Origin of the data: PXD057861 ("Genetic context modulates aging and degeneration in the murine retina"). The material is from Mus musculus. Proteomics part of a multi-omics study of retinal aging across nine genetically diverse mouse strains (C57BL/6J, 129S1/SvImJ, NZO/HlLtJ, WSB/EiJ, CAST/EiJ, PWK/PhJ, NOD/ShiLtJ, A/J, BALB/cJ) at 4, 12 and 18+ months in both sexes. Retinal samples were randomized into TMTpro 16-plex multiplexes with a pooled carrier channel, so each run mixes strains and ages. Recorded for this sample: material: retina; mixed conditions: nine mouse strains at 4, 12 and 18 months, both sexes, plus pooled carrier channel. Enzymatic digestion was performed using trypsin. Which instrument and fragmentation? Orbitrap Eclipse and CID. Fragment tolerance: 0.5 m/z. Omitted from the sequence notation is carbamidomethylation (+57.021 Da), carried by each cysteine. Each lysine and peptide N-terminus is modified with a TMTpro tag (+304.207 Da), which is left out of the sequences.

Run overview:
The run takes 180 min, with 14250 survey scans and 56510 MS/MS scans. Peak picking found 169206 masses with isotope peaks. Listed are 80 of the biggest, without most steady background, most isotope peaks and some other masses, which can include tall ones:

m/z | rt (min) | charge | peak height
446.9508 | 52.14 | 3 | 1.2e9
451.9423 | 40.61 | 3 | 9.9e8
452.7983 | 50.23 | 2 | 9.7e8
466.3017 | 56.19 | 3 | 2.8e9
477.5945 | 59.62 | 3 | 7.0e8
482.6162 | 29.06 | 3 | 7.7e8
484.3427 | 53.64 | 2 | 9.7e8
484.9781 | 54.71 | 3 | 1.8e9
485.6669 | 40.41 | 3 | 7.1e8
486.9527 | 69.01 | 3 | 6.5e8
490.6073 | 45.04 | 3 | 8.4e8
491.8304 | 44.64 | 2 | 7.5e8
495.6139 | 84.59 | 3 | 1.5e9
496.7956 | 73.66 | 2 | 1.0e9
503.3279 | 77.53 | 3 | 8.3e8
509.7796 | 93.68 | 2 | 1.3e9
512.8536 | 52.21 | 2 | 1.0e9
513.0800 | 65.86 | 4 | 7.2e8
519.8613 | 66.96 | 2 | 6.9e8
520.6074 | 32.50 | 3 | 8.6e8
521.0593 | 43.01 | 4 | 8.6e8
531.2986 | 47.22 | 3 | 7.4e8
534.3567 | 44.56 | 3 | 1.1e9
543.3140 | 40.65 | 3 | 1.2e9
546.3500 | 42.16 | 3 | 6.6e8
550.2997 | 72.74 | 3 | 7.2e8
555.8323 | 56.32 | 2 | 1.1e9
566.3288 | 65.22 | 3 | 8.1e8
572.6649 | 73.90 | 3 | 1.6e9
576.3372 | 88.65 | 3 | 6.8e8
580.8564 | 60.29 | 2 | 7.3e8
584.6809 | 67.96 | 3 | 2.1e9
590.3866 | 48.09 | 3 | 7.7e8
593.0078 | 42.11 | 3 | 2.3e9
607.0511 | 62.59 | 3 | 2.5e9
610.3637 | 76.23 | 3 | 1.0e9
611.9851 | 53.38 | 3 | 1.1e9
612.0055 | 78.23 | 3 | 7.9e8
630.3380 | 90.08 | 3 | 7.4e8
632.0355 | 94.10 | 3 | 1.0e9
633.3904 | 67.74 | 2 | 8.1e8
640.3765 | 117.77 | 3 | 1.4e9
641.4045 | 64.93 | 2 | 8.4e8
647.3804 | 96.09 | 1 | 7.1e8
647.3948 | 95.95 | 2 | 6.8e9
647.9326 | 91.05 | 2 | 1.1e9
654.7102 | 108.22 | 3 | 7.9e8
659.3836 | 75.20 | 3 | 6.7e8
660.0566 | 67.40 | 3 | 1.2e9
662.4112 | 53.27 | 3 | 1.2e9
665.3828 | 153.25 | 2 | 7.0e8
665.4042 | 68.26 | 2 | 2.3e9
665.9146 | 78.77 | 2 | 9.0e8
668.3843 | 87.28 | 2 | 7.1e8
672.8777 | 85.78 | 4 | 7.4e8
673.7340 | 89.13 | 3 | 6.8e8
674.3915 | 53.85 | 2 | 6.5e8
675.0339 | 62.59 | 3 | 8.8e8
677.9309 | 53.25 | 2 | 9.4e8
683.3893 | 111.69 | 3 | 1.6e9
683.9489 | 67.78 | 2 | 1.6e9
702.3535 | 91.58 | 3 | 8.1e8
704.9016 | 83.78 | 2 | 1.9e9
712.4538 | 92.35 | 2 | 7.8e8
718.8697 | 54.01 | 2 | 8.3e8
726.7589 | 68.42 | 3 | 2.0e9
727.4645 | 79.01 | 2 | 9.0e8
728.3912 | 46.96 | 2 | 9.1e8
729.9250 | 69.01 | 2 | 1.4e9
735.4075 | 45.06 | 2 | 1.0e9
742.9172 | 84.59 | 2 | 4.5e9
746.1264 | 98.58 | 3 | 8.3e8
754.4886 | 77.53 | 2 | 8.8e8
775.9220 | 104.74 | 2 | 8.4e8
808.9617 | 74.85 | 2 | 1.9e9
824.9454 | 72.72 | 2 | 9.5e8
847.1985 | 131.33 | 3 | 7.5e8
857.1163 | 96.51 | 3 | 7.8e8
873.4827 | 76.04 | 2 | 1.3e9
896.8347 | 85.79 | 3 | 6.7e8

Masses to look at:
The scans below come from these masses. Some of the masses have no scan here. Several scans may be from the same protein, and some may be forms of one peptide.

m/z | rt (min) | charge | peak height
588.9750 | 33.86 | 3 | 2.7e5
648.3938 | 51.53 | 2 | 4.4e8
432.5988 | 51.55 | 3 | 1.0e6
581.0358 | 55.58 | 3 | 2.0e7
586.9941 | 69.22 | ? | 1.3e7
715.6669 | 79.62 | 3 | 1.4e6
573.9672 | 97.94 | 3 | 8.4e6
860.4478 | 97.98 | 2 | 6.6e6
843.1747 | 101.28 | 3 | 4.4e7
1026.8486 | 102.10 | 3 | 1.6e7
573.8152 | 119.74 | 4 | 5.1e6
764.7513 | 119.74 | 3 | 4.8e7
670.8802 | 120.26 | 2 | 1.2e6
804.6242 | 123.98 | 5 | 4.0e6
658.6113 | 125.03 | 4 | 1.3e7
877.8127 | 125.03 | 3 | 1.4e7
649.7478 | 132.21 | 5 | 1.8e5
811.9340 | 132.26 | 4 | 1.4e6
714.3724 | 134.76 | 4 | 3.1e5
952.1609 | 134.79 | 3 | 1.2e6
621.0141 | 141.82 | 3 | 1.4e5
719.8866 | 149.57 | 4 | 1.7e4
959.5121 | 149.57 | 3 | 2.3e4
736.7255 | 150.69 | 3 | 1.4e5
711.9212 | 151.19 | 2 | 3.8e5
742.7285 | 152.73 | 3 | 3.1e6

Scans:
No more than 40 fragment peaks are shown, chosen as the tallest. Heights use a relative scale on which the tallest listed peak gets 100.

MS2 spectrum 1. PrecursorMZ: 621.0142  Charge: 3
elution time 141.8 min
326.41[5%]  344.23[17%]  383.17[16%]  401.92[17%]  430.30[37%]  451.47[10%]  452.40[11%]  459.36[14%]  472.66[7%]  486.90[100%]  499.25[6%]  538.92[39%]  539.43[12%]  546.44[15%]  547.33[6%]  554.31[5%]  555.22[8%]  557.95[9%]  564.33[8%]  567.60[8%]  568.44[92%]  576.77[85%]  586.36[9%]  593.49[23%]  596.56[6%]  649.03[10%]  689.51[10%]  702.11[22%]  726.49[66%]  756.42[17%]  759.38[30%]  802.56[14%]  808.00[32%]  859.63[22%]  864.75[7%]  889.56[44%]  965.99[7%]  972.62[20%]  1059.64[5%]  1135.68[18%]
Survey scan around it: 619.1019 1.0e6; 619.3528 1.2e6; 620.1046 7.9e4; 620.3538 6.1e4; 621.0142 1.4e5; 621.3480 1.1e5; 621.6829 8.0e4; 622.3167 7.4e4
Interpretation: AIAELGIYPAVDPLD - 99%
From: ATP synthase F(1) complex catalytic subunit beta, mitochondrial (Atp5f1b, P56480)
Annotation:
344.23  y3
401.92  b5²⁺
430.30  b6²⁺
459.36  y4
486.90  b7²⁺
568.44  b8²⁺
689.51  b4
702.11  b11²⁺
726.49  y7
759.38  b12²⁺
802.56  b5
808.00  b13²⁺
859.63  b6
864.75  b14²⁺
889.56  y8
972.62  b7
1059.64  y10
1135.68  b8

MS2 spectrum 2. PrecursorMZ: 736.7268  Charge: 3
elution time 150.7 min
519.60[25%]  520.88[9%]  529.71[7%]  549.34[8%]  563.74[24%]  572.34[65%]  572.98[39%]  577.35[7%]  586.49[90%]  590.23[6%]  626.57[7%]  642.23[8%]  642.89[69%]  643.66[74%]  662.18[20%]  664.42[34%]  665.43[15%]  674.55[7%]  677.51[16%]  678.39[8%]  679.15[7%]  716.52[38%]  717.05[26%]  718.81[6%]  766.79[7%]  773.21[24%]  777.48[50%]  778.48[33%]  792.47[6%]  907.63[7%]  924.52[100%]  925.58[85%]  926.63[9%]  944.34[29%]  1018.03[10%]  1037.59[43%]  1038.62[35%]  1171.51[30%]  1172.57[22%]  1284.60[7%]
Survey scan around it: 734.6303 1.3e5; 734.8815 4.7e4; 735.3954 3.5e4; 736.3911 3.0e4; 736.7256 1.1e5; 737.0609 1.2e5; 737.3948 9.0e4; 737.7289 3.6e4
Interpretation: DQEGQD[Dehydrated]VLLFIDNIFR - 35%
From: ATP synthase F(1) complex catalytic subunit beta, mitochondrial (Atp5f1b, P56480), if the peptide is right
Annotation:
519.60  y8²⁺
549.34  y4
577.35  b8-H2O²⁺
586.49  b8²⁺
642.89  b9²⁺
664.42  y5
665.43  y5 isotope
677.51  b3
678.39  b3 isotope
716.52  b10²⁺
766.79  y13²⁺
773.21  b11²⁺
777.48  y6
907.63  y7-NH3
924.52  y7
944.34  b14²⁺
1037.59  y8
1038.62  y8 isotope
1171.51  b8
1172.57  b8 isotope
1284.60  b9

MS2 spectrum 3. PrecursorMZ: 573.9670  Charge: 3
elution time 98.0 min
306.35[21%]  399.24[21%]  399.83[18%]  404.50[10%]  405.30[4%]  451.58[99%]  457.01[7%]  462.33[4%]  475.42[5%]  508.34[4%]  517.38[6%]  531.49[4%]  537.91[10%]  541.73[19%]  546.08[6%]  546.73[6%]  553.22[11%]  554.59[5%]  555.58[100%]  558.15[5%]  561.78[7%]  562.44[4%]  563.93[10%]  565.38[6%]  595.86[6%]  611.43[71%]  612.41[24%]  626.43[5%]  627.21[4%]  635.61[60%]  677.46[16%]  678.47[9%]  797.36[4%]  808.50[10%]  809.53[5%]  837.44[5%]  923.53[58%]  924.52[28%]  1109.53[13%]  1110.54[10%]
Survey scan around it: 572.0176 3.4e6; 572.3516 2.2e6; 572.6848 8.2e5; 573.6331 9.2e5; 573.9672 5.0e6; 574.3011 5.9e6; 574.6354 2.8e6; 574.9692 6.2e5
Interpretation: VLCMDWCK - 99%
From: Guanine nucleotide-binding protein subunit beta-5 (Gnb5, P62881)
Annotation:
306.35  y2²⁺
399.24  y3²⁺
404.50  b1 or b4²⁺
451.58  y1
457.01  y4²⁺
462.33  b5²⁺
517.38  b2
555.58  b6²⁺
611.43  y2
612.41  y2 isotope
626.43  b7-H2O²⁺
635.61  b7²⁺
677.46  b3
678.47  b3 isotope
797.36  y3
808.50  b4
809.53  b4 isotope
923.53  b5
924.52  b5 isotope
1109.53  b6
1110.54  b6 isotope

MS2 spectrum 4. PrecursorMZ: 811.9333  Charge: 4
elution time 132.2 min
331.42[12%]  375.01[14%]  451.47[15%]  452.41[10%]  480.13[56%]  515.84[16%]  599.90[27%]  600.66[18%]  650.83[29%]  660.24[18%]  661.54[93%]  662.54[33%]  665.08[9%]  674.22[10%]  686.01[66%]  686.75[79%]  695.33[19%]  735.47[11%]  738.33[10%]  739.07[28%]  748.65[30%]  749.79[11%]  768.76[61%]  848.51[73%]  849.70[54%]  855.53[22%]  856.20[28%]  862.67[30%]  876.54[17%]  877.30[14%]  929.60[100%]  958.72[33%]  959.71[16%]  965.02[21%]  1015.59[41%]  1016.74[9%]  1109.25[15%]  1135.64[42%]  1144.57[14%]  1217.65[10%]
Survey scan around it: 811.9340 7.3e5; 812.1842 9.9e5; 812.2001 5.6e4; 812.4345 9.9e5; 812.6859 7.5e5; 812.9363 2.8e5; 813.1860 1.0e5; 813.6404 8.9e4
Interpretation: SDVEIPATVTAFSFEDDSAPLSPLK - 90%
From: Gamma-adducin (Add3, Q9QYB5)
Annotation:
331.42  y3²⁺
375.01  y4²⁺
451.47  y1
480.13  y6²⁺
661.54  y3
662.54  y3 isotope
674.22  y10²⁺
735.47  b4
748.65  y4
749.79  y4 isotope
768.76  b12²⁺
848.51  b5
855.53  y13²⁺
876.54  b14-H2O²⁺
958.72  y6
959.71  y6 isotope

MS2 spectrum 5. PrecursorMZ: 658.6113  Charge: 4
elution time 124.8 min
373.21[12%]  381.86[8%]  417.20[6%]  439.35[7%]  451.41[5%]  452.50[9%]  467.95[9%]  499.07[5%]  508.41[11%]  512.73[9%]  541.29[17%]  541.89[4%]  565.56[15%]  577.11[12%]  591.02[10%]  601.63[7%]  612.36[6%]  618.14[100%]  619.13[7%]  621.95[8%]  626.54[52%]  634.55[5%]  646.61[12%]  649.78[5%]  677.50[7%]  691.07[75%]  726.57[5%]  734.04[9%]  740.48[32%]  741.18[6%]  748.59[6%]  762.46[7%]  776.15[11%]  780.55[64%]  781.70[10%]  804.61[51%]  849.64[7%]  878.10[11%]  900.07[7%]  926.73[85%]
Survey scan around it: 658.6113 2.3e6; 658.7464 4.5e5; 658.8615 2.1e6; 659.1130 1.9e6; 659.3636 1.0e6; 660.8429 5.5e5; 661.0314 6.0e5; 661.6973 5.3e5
Interpretation: FLSQPFQVAEVFTGHMGK - 99%
From: ATP synthase F(1) complex catalytic subunit beta, mitochondrial (Atp5f1b, P56480)
Annotation:
451.41  y1
452.50  b1
467.95  y6²⁺
508.41  y2
541.29  y7²⁺
565.56  b2
577.11  b7²⁺
591.02  y8²⁺
618.14  y14³⁺
626.54  b8²⁺
634.55  b3-H2O
646.61  y9-H2O²⁺
691.07  y10²⁺
726.57  b10²⁺
740.48  y11²⁺
762.46  b4-H2O
776.15  b11²⁺
780.55  b4
781.70  b4 isotope
804.61  y12²⁺
878.10  y13²⁺
900.07  b13²⁺
926.73  y14²⁺

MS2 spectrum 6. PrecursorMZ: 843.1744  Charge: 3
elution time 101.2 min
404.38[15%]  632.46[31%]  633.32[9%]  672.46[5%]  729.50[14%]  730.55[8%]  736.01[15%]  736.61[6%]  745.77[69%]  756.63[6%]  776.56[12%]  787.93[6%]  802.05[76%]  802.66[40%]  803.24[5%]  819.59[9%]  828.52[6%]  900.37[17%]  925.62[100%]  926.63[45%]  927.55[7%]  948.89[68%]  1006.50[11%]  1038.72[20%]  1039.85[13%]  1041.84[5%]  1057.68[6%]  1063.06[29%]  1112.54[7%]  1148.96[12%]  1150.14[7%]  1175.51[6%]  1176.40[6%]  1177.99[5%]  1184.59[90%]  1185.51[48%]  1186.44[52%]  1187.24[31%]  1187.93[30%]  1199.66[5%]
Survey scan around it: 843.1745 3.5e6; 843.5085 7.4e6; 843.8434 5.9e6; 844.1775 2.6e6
Interpretation: VLDSGAPIKIPVGPETLGR - 99%
From: ATP synthase F(1) complex catalytic subunit beta, mitochondrial (Atp5f1b, P56480)
Annotation:
404.38  b1
632.46  b3
633.32  b3 isotope
672.46  y6
729.50  y7
730.55  y7 isotope
736.01  y11²⁺
745.77  b9²⁺
776.56  b5
802.05  b10²⁺
819.59  a6
828.52  y8
900.37  b12²⁺
925.62  y9
926.63  y9 isotope
948.89  y16²⁺
1006.50  y17²⁺
1038.72  y10
1039.85  y10 isotope
1041.84  b15²⁺
1057.68  b8
1063.06  y18²⁺
1148.96  b17²⁺

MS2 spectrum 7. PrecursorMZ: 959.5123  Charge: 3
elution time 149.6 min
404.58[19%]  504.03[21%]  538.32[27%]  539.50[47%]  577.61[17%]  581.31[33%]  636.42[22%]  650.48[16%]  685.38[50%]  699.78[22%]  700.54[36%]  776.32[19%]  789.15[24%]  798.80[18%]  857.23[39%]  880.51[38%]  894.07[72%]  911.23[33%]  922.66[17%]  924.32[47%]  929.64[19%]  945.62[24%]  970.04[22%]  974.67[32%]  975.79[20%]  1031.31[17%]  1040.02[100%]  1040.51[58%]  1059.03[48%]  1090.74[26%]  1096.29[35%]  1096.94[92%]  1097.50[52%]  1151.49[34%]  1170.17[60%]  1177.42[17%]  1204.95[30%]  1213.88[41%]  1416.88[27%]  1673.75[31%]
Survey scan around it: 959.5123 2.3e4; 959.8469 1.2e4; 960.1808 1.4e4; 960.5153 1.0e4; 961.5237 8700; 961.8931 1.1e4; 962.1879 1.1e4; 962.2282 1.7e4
Interpretation: VGNLSFYTTEEQIYELFSK - 90%
From: Nuclear cap-binding protein subunit 2 (Ncbp2, Q9CQ49)
Annotation:
538.32  y2
685.38  y3
699.78  b10-H2O²⁺
894.07  b13²⁺
922.66  b6
1031.31  b15-H2O²⁺
1040.02  b15²⁺
1090.74  y6
1096.94  b16²⁺
1151.49  y16²⁺
1170.17  b17²⁺
1213.88  b18²⁺
1416.88  b10
1673.75  b12

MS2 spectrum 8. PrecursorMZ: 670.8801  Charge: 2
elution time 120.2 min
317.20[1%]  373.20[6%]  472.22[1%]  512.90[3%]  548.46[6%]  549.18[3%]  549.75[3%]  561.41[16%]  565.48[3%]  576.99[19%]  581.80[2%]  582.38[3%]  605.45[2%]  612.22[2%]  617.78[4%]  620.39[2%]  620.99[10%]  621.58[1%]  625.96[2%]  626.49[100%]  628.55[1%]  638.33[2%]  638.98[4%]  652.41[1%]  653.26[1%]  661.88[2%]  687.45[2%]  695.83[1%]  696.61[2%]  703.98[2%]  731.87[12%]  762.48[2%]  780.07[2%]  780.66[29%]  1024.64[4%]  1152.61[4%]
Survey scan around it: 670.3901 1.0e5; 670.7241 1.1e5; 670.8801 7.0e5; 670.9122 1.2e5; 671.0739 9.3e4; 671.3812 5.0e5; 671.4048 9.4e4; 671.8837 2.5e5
Interpretation: FLSQPFQVA - 99%
From: ATP synthase F(1) complex catalytic subunit beta, mitochondrial (Atp5f1b, P56480)
Annotation:
548.46  b2-NH3
561.41  y5
565.48  b2
780.66  b4
1024.64  b6
1152.61  b7

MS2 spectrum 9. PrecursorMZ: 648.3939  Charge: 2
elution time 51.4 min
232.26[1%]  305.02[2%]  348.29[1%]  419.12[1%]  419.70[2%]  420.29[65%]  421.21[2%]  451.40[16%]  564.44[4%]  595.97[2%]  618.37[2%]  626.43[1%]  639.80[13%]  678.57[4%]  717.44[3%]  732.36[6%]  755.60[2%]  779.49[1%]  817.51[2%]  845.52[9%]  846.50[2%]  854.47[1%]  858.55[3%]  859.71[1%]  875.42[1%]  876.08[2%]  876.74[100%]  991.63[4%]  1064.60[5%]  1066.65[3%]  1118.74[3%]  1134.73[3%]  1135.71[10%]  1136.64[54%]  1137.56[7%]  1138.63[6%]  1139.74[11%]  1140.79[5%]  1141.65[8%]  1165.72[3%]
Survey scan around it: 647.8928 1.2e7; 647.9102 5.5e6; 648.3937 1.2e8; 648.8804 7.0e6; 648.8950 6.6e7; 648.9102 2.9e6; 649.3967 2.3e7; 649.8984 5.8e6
Interpretation: DSGAPIK - 85%
From: ATP synthase F(1) complex catalytic subunit beta, mitochondrial (Atp5f1b, P56480)
Annotation:
420.29  b1
421.21  b1 isotope
451.40  y1
564.44  y2
732.36  b5
845.52  b6
846.50  b6 isotope
858.55  y6-H2O
859.71  y6-H2O isotope
876.74  y6

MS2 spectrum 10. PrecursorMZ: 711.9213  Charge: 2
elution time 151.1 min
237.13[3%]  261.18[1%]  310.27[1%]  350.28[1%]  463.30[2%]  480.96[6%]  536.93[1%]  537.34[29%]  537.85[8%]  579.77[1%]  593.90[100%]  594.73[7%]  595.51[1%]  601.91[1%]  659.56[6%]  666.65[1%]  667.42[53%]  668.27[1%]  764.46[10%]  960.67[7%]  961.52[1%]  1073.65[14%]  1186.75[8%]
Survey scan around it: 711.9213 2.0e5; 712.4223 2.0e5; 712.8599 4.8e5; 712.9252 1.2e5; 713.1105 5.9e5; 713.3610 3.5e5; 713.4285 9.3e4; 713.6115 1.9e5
Interpretation: LSCVPVLIFA - 90%
From: ADP-ribosylation factor-like protein 3 (Arl3, Q9WUL7)
Annotation:
237.13  y2
350.28  y3
463.30  y4
659.56  y6
764.46  b4
960.67  b6
961.52  b6 isotope
1073.65  b7
1186.75  b8

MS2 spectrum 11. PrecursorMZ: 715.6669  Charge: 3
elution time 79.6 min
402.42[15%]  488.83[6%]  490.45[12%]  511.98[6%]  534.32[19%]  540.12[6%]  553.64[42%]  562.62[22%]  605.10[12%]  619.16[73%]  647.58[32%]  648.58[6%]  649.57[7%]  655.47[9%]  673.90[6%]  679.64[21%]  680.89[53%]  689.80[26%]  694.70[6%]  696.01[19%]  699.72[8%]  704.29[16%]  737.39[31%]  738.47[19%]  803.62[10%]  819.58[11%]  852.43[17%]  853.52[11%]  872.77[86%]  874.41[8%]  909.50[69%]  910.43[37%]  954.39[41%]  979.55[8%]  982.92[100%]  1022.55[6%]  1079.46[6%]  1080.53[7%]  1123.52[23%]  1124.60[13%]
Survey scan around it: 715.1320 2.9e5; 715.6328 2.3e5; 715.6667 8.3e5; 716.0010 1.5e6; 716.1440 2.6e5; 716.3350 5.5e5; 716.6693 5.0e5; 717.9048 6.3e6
Interpretation: TQLGDCSGIGDPTHYGY - 99%
From: Sodium/potassium-transporting ATPase subunit beta-2 (Atp1b2, P14231)
Annotation:
402.42  y3
490.45  b6²⁺
511.98  y9²⁺
534.32  b2
540.12  y10²⁺
553.64  b8-H2O²⁺
562.62  b8²⁺
619.16  b9²⁺
647.58  b3 or b10²⁺
696.01  b11-H2O²⁺
737.39  y6
738.47  y6 isotope
819.58  b5
852.43  y7
853.52  y7 isotope
872.77  b14²⁺
909.50  y8
910.43  y8 isotope
954.39  b15²⁺
979.55  b6
982.92  b16²⁺
1022.55  y9
1079.46  y10
1123.52  b8
1124.60  b8 isotope

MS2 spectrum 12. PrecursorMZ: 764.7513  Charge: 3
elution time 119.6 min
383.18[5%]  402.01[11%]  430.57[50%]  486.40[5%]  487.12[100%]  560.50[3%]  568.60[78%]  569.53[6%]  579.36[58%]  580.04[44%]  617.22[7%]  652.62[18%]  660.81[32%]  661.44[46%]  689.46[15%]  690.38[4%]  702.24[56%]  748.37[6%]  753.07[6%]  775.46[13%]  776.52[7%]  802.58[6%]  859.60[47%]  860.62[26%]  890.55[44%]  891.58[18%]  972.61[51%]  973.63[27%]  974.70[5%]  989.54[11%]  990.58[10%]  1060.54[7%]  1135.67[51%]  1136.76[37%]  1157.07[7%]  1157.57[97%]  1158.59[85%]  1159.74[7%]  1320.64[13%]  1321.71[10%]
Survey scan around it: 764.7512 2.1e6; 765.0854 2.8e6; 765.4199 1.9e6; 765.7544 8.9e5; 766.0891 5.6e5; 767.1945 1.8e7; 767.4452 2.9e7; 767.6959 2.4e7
Relative to scan 1, the neutral mass is about 431.21 Da heavier. Shared peaks include scan 1's b4, b5, b5²⁺, b6, b7, b8 and b11²⁺. Moved by the same mass: scan 1's y3 to 775.46 (y7 here), y4 to 890.55 (y8 here), y7 to 1157.57 (y11 here), y8 to 1320.64 (y12 here).
Interpretation: AIAELGIYPAVDPLDSTSR - 99%
From: ATP synthase F(1) complex catalytic subunit beta, mitochondrial (Atp5f1b, P56480)
Annotation:
402.01  b5²⁺
486.40  y9-H2O²⁺
560.50  b3
579.36  y11²⁺
617.22  b9²⁺
652.62  b10²⁺
660.81  y12²⁺
689.46  b4
690.38  b4 isotope
702.24  b11²⁺
775.46  y7
776.52  y7 isotope
802.58  b5
859.60  b6
860.62  b6 isotope
890.55  y8
891.58  y8 isotope
972.61  b7
973.63  b7 isotope
989.54  y9
1060.54  y10
1135.67  b8
1136.76  b8 isotope
1157.57  y11
1158.59  y11 isotope
1320.64  y12
1321.71  y12 isotope

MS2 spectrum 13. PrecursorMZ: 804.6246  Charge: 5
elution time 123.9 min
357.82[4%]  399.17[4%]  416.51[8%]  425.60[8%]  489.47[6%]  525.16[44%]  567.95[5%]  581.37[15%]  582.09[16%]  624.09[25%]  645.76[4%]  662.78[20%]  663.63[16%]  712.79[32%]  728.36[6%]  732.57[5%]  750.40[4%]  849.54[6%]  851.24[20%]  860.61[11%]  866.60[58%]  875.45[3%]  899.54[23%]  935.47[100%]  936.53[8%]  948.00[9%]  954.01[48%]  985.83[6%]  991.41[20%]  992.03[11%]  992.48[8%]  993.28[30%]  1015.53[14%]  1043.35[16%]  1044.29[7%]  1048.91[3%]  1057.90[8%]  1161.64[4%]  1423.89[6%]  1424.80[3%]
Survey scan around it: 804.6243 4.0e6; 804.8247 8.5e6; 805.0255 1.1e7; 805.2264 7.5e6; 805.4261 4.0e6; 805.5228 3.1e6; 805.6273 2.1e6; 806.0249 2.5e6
Interpretation: GSITSVQAIYVPADDLTDPAPATTFAHLDATTVLSR - 90%
From: ATP synthase F(1) complex catalytic subunit beta, mitochondrial (Atp5f1b, P56480)
Annotation:
525.16  b8²⁺
581.37  b9²⁺
624.09  y18³⁺
712.79  b11²⁺
732.57  b5-H2O
750.40  b5
849.54  b6
851.24  y16²⁺
866.60  y25³⁺
899.54  y26³⁺
935.47  y18²⁺
991.41  y28³⁺
1043.35  y20²⁺
1057.90  y30³⁺
1161.64  b9
1423.89  b11
1424.80  b11 isotope

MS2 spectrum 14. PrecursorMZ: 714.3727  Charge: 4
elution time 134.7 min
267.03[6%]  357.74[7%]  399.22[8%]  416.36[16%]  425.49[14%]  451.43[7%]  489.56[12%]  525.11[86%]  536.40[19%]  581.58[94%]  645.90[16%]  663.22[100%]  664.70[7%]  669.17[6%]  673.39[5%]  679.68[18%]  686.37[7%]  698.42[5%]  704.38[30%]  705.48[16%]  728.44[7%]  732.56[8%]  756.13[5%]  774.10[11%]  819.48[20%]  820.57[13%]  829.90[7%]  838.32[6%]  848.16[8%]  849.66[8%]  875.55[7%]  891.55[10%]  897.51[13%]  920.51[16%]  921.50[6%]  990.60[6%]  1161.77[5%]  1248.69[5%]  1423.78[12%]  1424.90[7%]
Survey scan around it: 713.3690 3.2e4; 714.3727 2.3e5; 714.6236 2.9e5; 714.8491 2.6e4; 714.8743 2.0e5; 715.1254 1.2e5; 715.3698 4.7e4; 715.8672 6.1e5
Relative to scan 13, the neutral mass is about 1164.62 Da lighter. Recurring here: that scan's b6, b8²⁺, b9, b9²⁺ and b11.
Interpretation: GSITSVQAIYVPADDLTDPAPATTF - 90%
From: ATP synthase F(1) complex catalytic subunit beta, mitochondrial (Atp5f1b, P56480)
Annotation:
267.03  y2
425.49  b6²⁺
489.56  b7²⁺
525.11  b8²⁺
536.40  y5
581.58  b9²⁺
663.22  b4 or b10²⁺
686.37  y7-H2O
704.38  y7
705.48  y7 isotope
732.56  b5-H2O
819.48  y8
820.57  y8 isotope
849.66  b6
920.51  y9
921.50  y9 isotope
1161.77  b9
1423.78  b11
1424.90  b11 isotope

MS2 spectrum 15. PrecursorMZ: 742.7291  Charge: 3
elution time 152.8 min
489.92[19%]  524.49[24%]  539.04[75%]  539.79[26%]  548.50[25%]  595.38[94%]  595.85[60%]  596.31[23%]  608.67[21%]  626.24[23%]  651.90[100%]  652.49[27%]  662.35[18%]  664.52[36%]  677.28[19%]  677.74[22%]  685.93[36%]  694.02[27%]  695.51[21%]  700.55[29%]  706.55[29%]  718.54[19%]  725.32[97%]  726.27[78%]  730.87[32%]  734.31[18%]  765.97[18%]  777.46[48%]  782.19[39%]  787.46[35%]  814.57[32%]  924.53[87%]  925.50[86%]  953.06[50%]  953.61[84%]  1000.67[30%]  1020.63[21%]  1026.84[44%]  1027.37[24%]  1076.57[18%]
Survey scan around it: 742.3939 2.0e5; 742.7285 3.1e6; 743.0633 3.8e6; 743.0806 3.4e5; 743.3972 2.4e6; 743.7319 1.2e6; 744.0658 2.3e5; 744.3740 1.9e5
Interpretation: DQEGQDVLLFIDNIFR - 90%
From: ATP synthase F(1) complex catalytic subunit beta, mitochondrial (Atp5f1b, P56480)
Annotation:
548.50  b2
595.38  b8²⁺
651.90  b9²⁺
664.52  y5
677.28  b3
706.55  a4
725.32  b10²⁺
734.31  b4
777.46  y6
782.19  b11²⁺
924.53  y7
953.06  b14²⁺
1020.63  y8-NH3
1026.84  b15²⁺
1076.57  b7

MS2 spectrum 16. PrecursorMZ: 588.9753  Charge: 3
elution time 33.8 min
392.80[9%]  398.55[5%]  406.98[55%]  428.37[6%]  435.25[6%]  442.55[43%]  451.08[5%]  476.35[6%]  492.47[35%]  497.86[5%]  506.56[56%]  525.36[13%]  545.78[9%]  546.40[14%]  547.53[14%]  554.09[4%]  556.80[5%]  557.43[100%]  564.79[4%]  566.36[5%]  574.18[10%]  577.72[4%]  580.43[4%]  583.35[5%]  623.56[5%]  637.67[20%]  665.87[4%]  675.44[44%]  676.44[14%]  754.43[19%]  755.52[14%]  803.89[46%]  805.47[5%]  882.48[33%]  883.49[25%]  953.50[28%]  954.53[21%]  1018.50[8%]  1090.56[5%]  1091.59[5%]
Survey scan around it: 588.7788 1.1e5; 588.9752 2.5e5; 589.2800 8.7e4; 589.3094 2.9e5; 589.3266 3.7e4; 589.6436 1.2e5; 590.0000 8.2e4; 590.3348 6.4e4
Interpretation: GGGAQHAQYVGPYR - 99%
From: Serine/threonine-protein kinase BRSK2 (Brsk2, Q69Z98)
Annotation:
406.98  b6²⁺ or y10³⁺
435.25  y3
442.55  b7²⁺
476.35  b3
492.47  y4
506.56  b8²⁺
545.78  y9²⁺
637.67  b10²⁺
665.87  b11²⁺
675.44  b5
676.44  b5 isotope
754.43  y6
882.48  y7
953.50  y8
954.53  y8 isotope
1090.56  y9

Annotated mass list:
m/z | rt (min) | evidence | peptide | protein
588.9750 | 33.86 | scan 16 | GGGAQHAQYVGPYR | Brsk2
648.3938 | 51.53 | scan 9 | DSGAPIK | Atp5f1b
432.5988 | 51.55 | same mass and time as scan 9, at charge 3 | DSGAPIK | Atp5f1b
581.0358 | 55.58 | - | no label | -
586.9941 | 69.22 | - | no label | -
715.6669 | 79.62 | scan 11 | TQLGDCSGIGDPTHYGY | Atp1b2
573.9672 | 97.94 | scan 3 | VLCMDWCK | Gnb5
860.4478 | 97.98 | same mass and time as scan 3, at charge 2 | VLCMDWCK | Gnb5
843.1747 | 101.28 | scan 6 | VLDSGAPIKIPVGPETLGR | Atp5f1b
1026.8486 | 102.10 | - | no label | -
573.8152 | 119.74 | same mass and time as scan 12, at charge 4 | AIAELGIYPAVDPLDSTSR | Atp5f1b
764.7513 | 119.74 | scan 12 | AIAELGIYPAVDPLDSTSR | Atp5f1b
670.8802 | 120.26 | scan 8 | FLSQPFQVA | Atp5f1b
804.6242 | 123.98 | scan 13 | GSITSVQAIYVPADDLTDPAPATTFAHLDATTVLSR | Atp5f1b
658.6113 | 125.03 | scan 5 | FLSQPFQVAEVFTGHMGK | Atp5f1b
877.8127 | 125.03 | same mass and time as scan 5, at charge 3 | FLSQPFQVAEVFTGHMGK | Atp5f1b
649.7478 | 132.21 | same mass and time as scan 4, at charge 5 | SDVEIPATVTAFSFEDDSAPLSPLK | Add3
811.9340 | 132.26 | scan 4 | SDVEIPATVTAFSFEDDSAPLSPLK | Add3
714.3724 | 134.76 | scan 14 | GSITSVQAIYVPADDLTDPAPATTF | Atp5f1b
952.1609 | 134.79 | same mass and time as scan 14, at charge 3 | GSITSVQAIYVPADDLTDPAPATTF | Atp5f1b
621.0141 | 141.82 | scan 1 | AIAELGIYPAVDPLD | Atp5f1b
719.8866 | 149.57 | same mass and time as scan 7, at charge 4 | VGNLSFYTTEEQIYELFSK | Ncbp2
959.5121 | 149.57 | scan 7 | VGNLSFYTTEEQIYELFSK | Ncbp2
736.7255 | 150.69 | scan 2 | DQEGQD[Dehydrated]VLLFIDNIFR (only a guess) | Atp5f1b, if the peptide is right
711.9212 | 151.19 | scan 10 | LSCVPVLIFA | Arl3
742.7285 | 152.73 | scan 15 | DQEGQDVLLFIDNIFR | Atp5f1b

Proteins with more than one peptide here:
- Scans 1, 5, 6, 8, 9, 12, 13, 14 and 15: 9 peptides of ATP synthase F(1) complex catalytic subunit beta, mitochondrial (Atp5f1b, P56480). These scans cover residues 125-143, 295-310, 352-406 and 463-480 of its 529 residues. Scan 2 may belong here too.